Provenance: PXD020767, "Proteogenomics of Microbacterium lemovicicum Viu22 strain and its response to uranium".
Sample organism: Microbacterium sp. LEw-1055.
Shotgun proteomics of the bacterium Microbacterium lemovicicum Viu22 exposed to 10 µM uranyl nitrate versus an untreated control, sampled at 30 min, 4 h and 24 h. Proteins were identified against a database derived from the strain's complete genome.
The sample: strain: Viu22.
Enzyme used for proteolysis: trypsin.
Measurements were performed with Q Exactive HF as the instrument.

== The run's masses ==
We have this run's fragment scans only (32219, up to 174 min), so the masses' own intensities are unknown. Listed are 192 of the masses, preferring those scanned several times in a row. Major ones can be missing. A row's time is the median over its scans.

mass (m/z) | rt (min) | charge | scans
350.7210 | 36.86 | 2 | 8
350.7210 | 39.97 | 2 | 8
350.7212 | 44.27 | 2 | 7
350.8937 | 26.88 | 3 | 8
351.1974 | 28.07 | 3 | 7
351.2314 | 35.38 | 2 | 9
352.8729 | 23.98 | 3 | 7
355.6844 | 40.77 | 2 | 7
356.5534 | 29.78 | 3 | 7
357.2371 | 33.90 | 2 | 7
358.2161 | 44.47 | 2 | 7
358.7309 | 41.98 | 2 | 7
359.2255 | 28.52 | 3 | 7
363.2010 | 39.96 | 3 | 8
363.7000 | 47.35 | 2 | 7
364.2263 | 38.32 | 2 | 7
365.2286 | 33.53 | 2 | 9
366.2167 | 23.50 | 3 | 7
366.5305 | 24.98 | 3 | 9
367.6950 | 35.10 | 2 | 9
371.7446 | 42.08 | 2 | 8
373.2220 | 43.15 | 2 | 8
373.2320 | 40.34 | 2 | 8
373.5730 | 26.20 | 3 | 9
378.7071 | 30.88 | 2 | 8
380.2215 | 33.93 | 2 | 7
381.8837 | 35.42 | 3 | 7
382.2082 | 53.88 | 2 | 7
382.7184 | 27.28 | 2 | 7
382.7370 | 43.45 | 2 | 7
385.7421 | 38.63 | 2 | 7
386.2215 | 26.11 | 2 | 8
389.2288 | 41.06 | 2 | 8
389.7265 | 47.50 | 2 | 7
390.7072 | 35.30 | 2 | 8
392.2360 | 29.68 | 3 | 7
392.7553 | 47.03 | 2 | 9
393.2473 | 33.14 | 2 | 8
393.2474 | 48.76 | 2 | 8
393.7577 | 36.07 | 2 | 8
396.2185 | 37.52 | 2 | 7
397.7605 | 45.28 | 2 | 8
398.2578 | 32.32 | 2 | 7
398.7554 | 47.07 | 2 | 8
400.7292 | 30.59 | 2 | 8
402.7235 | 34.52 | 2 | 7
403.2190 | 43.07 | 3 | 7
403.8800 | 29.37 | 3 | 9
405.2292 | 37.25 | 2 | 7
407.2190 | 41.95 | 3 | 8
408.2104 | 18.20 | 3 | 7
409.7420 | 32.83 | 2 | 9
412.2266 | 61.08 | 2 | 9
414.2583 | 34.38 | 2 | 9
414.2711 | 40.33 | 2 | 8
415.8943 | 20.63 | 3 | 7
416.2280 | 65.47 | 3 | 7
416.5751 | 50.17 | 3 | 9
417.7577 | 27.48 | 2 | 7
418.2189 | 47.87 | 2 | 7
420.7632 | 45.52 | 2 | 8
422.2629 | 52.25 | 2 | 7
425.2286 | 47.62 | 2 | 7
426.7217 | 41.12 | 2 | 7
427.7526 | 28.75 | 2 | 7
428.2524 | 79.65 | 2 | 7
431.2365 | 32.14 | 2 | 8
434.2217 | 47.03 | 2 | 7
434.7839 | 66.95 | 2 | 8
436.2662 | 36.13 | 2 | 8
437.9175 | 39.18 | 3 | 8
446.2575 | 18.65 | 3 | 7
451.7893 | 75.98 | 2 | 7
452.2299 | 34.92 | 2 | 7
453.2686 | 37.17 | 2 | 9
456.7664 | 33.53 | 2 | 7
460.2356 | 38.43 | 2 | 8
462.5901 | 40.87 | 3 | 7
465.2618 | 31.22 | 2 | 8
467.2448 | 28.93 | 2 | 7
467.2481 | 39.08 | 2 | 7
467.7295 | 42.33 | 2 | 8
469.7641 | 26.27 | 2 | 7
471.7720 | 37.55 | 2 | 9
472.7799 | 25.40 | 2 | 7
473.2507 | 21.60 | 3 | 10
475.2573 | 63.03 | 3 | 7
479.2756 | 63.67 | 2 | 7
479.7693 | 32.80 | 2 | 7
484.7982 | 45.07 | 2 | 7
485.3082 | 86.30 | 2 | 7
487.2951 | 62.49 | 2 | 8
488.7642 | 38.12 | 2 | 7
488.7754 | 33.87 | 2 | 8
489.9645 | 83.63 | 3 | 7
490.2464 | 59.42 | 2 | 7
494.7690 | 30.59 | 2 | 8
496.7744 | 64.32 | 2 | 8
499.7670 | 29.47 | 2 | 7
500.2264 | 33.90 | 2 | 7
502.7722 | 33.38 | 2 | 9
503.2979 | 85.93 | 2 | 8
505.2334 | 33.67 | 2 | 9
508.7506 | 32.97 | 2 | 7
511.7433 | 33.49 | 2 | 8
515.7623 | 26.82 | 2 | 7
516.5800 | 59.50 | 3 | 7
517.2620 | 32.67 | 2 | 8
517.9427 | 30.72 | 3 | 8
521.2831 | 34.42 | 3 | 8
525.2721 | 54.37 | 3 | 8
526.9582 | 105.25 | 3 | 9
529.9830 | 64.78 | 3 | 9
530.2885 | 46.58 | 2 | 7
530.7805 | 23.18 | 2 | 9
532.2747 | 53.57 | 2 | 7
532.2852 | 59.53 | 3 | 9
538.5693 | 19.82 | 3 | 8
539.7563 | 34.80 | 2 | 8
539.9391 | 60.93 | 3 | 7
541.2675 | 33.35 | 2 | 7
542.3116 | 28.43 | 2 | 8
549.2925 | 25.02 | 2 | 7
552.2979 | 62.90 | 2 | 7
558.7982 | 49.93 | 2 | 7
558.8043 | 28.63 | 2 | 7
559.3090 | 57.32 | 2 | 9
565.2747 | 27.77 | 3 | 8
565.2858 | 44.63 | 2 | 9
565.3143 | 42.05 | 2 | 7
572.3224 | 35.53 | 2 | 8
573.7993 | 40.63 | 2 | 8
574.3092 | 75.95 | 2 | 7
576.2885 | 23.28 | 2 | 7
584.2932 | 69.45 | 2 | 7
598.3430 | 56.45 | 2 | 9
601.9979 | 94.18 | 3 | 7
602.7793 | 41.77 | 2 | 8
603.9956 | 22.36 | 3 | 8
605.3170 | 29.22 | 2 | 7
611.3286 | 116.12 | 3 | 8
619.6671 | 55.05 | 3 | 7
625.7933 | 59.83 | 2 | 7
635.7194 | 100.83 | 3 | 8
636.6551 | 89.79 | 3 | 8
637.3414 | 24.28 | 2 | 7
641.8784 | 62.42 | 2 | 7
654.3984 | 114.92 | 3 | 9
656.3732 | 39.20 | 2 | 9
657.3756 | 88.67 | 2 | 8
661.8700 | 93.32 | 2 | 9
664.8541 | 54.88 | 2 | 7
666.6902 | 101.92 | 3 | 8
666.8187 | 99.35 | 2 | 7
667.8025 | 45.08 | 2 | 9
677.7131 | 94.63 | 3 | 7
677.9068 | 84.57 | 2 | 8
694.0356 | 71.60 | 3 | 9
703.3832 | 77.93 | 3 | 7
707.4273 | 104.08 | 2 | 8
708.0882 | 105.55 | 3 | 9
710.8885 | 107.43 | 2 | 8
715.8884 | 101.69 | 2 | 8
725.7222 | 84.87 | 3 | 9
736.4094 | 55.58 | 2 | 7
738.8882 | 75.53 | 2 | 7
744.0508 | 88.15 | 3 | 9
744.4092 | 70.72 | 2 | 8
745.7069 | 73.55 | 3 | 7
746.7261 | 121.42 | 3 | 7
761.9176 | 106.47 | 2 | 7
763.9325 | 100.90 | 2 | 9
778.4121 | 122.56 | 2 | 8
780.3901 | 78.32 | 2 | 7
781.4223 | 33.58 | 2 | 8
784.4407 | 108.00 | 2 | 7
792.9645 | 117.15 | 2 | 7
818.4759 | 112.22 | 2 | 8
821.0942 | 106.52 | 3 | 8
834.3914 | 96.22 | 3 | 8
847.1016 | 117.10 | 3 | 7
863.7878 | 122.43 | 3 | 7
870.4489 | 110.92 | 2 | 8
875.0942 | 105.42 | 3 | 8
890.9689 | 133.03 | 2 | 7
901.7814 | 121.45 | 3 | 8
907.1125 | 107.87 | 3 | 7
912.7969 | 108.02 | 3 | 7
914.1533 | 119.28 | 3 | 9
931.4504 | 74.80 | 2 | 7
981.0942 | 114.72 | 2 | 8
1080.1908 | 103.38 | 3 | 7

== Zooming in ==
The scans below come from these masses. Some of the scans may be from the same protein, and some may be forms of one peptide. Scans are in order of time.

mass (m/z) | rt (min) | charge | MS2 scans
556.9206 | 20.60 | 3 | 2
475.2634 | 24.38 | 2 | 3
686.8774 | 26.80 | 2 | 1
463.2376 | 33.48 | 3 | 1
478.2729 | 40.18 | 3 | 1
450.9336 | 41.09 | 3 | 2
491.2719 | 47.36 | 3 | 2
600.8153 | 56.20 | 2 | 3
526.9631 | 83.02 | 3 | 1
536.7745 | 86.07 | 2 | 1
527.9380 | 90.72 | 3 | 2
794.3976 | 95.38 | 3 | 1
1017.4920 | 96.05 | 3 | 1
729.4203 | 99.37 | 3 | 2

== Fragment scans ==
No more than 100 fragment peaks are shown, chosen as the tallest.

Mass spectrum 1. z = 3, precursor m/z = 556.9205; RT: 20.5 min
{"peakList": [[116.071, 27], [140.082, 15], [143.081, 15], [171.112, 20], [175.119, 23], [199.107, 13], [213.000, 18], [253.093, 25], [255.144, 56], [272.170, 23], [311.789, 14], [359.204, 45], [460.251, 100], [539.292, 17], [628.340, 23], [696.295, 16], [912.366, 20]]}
Matched peaks: 175.12: y(1) +R | 272.17: y(2) +P | 359.20: y(3) +S | 460.25: y(4) +T | 628.34: y(6) +AP | 696.30: b(6) | 912.37: b(8) +TD | 255.14: y(2)-NH3 | 539.29: y(5)-H2O | 171.11: internal PT-CO | 199.11: internal PT | 253.09: internal DH
Putative IDs:
1. LNDHDTTDEAPTSPR	confident

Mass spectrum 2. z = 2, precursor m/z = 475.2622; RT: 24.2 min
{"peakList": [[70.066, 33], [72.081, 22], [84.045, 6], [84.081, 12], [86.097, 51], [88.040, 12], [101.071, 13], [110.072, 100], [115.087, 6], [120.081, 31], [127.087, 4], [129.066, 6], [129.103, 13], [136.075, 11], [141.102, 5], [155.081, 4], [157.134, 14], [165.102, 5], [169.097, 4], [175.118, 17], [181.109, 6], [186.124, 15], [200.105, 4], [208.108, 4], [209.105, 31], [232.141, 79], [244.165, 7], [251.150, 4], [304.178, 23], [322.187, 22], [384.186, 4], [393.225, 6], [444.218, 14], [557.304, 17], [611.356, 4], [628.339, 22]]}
Matched peaks: 175.12: y(1) +R | 232.14: y(2) +G | 444.22: y(4) +PD | 557.30: y(5) +L | 628.34: y(6) +A | 322.19: b(3) +ALH | 393.23: b(4) +A | 304.18: b(3)-H2O | 157.13: a(2) | 181.11: internal HA-CO | 209.11: internal HA | 251.15: internal LH | 70.07: imm. P | 86.10: imm. L/I | 88.04: imm. D | 110.07: imm. H
Putative IDs:
1. ALHALPDGR	probable

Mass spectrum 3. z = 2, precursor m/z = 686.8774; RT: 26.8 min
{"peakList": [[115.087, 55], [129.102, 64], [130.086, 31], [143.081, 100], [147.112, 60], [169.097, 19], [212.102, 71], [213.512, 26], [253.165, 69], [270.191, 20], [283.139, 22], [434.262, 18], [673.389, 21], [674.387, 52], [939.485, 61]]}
Matched peaks: 147.11: y(1) +K | 434.26: y(4) +VST | 270.19: b(2) +LR | 939.49: b(9) | 129.10: y(1)-H2O | 130.09: y(1)-NH3 | 253.17: b(2)-NH3
Putative IDs:
1. LRPIAESGDVSTK	probable

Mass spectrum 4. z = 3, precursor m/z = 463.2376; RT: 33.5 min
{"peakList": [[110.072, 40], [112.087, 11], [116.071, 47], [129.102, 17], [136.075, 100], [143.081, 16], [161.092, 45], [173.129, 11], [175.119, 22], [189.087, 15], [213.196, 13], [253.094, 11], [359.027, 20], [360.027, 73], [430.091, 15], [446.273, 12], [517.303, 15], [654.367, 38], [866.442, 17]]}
Matched peaks: 175.12: y(1) +R | 446.27: y(4) +ATV | 517.30: y(5) +A | 654.37: y(6) +H | 866.44: y(8) +PD | 189.09: b(2) +TS | 161.09: a(2) | 143.08: internal AA | 253.09: internal DH | 110.07: imm. H | 112.09: imm. R-NH3 | 136.08: imm. Y
Putative IDs:
1. TSLGYPDHAATVR	confident

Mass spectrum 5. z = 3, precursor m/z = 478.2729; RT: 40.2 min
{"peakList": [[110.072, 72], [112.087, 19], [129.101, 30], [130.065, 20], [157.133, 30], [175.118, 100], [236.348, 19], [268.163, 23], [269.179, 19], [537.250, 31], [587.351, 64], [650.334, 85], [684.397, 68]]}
Matched peaks: 175.12: y(1) +R | 587.35: y(5) | 684.40: y(6) +P | 268.16: b(4) 2+ | 650.33: b(5) +D | 537.25: internal HRQD | 110.07: imm. H | 112.09: imm. R-NH3
Putative IDs:
1. LHRQDVPGLLER	probable

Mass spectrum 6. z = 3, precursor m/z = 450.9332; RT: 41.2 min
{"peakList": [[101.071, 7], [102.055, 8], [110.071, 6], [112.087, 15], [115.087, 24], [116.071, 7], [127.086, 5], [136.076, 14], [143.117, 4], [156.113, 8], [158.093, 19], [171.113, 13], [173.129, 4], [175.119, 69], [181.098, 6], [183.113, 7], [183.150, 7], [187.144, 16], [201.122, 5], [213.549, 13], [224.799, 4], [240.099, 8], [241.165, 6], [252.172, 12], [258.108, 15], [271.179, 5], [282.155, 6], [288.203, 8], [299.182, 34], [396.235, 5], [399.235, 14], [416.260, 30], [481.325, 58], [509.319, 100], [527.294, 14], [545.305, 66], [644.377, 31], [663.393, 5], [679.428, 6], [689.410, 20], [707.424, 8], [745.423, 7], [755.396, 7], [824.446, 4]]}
Matched peaks: 175.12: y(1) +R | 288.20: y(2) +I | 416.26: y(3) +Q | 545.31: y(4) +E | 644.38: y(5) +V | 745.42: y(6) +T | 299.18: b(3) +AAR | 396.24: b(4) +P | 509.32: b(5) +L | 707.42: b(7) +PT | 158.09: y(1)-NH3 | 271.18: y(2)-NH3 | 399.24: y(3)-NH3 | 527.29: y(4)-H2O | 282.16: b(3)-NH3 | 689.41: b(7)-H2O | 115.09: a(2) | 481.33: a(5) | 679.43: a(7) | 173.13: internal TV-CO | 183.11: internal TV-H2O | 201.12: internal TV | 240.10: internal EQ-H2O | 258.11: internal EQ | 101.07: imm. Q | 102.06: imm. E | 112.09: imm. R-NH3
Putative IDs:
1. AARPLPTVEQIR	confident

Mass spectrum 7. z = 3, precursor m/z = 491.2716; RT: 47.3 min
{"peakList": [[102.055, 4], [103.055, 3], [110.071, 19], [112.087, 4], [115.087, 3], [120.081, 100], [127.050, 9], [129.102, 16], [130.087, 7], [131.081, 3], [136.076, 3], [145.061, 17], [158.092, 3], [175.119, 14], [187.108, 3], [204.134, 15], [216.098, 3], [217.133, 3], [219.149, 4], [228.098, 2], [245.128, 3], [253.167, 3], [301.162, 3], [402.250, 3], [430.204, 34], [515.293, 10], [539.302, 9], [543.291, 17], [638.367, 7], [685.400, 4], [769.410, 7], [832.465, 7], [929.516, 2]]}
Matched peaks: 204.13: y(2) +GK | 685.40: y(6) | 832.47: y(7) +F | 929.52: y(8) +P | 301.16: b(3) +RSG | 430.20: b(4) +E | 543.29: b(5) +L | 129.10: y(1)-H2O | 130.09: y(1)-NH3 | 187.11: y(2)-NH3 | 515.29: a(5) | 127.05: internal SG-H2O | 145.06: internal SG | 217.13: internal PF-CO | 245.13: internal PF | 102.06: imm. E | 112.09: imm. R-NH3 | 120.08: imm. F
Putative IDs:
1. RSGELPFLRPDGK	confident

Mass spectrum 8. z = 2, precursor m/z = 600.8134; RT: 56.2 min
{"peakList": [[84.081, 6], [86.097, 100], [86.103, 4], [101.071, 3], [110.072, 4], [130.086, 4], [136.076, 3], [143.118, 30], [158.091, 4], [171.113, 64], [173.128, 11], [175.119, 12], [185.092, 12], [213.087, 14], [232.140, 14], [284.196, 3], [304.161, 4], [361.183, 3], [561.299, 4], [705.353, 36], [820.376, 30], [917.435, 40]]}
Matched peaks: 175.12: y(1) +R | 232.14: y(2) +G | 361.18: y(3) +E | 561.30: y(5) +SL | 705.35: y(7) +GS | 820.38: y(8) +D | 917.44: y(9) +P | 171.11: b(2) +VA | 284.20: b(3) +L | 158.09: y(1)-NH3 | 143.12: a(2) | 185.09: internal PD-CO | 213.09: internal PD | 86.10: imm. L/I
Putative IDs:
1. VALPDGSSLEGR	confident

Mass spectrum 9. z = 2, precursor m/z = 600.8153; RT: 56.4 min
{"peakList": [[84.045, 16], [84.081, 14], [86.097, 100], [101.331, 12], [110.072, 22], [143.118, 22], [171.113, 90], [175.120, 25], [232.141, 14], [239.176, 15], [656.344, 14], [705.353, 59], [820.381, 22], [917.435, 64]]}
The same precursor as scan 8 and at about the same time. The peaks in common include that scan's b(2), y(1), y(2), y(7), y(8) and y(9).
Matched peaks: 175.12: y(1) +R | 232.14: y(2) +G | 705.35: y(7) | 820.38: y(8) +D | 917.44: y(9) +P | 171.11: b(2) +VA | 143.12: a(2) | 84.05: imm. E-H2O | 86.10: imm. L/I
Putative IDs:
1. VALPDGSSLEGR	confident

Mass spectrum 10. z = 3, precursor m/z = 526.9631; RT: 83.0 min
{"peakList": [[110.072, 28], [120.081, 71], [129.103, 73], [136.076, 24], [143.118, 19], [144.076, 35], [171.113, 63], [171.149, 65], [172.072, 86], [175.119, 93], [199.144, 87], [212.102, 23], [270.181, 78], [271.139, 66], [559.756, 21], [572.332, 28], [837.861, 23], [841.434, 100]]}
Matched peaks: 175.12: y(1) +R | 572.33: y(4) +IFH | 841.43: y(7) +PGD | 172.07: b(2) +NG | 271.14: b(3) +V | 144.08: a(2) | 143.12: internal VA-CO | 171.11: internal VA | 171.15: internal VV-CO | 199.14: internal VV | 270.18: internal VAV | 110.07: imm. H | 120.08: imm. F
Putative IDs:
1. NGVAVVVVPGDIFHR	probable

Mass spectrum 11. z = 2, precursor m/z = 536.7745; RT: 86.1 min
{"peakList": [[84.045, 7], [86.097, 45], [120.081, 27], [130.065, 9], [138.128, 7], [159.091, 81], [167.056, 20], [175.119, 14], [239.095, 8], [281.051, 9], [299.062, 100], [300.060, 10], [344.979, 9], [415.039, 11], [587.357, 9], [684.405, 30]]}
Matched peaks: 175.12: y(1) +R | 587.36: y(5) | 684.41: y(6) +P | 84.05: imm. E-H2O | 86.10: imm. L/I | 159.09: imm. W
Putative IDs:
1. DSWPEILGR	likely

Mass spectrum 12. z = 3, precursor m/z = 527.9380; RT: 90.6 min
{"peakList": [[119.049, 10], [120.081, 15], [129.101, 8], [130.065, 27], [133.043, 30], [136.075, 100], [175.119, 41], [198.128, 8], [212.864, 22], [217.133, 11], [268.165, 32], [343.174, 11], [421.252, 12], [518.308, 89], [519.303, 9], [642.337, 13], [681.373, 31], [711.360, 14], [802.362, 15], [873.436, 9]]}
Matched peaks: 175.12: y(1) +R | 421.25: y(3) +FV | 518.31: y(4) +P | 681.37: y(5) +Y | 343.17: b(3) +ARD | 642.34: b(5) +WL | 802.36: b(6) +C[Carbamidomethyl] | 120.08: imm. F | 133.04: imm. C(cam) | 136.08: imm. Y
Putative IDs:
1. ARDWLC[Carbamidomethyl]VYPFVR	confident

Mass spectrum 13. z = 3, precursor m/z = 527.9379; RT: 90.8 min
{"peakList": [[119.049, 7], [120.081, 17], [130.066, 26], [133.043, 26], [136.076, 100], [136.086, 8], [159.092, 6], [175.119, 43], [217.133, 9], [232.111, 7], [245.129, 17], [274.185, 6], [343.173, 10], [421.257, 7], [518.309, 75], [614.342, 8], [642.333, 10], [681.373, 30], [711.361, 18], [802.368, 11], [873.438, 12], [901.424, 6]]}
The same precursor as scan 12 and at about the same time. Shared peaks include that scan's b(3), b(5), b(6), y(1), y(3), y(4) and y(5).
Matched peaks: 175.12: y(1) +R | 274.19: y(2) +V | 421.26: y(3) +F | 518.31: y(4) +P | 681.37: y(5) +Y | 343.17: b(3) +ARD | 642.33: b(5) +WL | 802.37: b(6) +C[Carbamidomethyl] | 614.34: a(5) | 217.13: internal PF-CO | 245.13: internal PF | 120.08: imm. F | 133.04: imm. C(cam) | 136.08: imm. Y | 159.09: imm. W
Putative IDs:
1. ARDWLC[Carbamidomethyl]VYPFVR	confident

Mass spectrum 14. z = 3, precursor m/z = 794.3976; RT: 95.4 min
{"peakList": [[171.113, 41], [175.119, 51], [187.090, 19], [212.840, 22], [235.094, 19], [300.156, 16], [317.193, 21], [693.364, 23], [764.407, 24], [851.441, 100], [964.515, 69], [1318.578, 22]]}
Matched peaks: 175.12: y(1) +R | 317.19: y(3) +AA | 693.36: y(6) +NYV | 764.41: y(7) +A | 851.44: y(8) +S | 964.52: y(9) +L | 1318.58: b(14) | 235.09: a(2) | 171.11: internal GL
Putative IDs:
1. MMGGDGLRDATAAAVLSANYVAAR	probable

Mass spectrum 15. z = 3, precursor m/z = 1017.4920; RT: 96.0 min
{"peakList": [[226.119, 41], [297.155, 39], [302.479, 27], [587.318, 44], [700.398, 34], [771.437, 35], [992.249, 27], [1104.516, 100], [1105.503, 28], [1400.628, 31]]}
Matched peaks: 587.32: y(5) | 700.40: y(6) +L | 771.44: y(7) +A | 1104.52: b(10) | 1400.63: b(13) +PQA | 226.12: internal PQ | 297.16: internal PQA
Putative IDs:
1. RGTYEPAEAEPQAPSYQAFWALSPVER	possible

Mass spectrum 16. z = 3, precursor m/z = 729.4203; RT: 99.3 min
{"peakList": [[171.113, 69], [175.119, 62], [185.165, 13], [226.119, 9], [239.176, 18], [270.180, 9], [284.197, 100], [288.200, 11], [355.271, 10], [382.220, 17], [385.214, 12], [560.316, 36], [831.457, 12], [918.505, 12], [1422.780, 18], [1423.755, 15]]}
Matched peaks: 175.12: y(1) +R | 288.20: y(2) +L | 560.32: y(5) +ASN | 831.46: y(8) +GTI | 918.51: y(9) +S | 1422.78: y(13) | 171.11: b(2) +IG | 284.20: b(3) +L | 385.21: y(3)-NH3 | 226.12: internal PQ | 270.18: internal GLV | 382.22: internal PQR
Putative IDs:
1. IGLVPQRPFLFSGTIASNLR	probable

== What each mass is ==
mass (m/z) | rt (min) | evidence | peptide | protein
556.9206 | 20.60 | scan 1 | LNDHDTTDEAPTSPR | -
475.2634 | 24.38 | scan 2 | ALHALPDGR | DNA-binding protein (A0A147FB76)
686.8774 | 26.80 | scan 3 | LRPIAESGDVSTK | -
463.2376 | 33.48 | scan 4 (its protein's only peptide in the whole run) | TSLGYPDHAATVR | ATPase (A0A147F9C4) (rests on one peptide)
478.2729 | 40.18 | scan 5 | LHRQDVPGLLER | -
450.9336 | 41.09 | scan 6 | AARPLPTVEQIR | -
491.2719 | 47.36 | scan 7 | RSGELPFLRPDGK | -
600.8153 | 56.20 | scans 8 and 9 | VALPDGSSLEGR | -
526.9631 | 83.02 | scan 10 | NGVAVVVVPGDIFHR | -
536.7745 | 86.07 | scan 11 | DSWPEILGR (uncertain) | -
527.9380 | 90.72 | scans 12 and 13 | ARDWLC[Carbamidomethyl]VYPFVR | -
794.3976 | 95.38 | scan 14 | MMGGDGLRDATAAAVLSANYVAAR | -
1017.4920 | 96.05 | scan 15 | RGTYEPAEAEPQAPSYQAFWALSPVER (uncertain) | -
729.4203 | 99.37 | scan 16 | IGLVPQRPFLFSGTIASNLR | -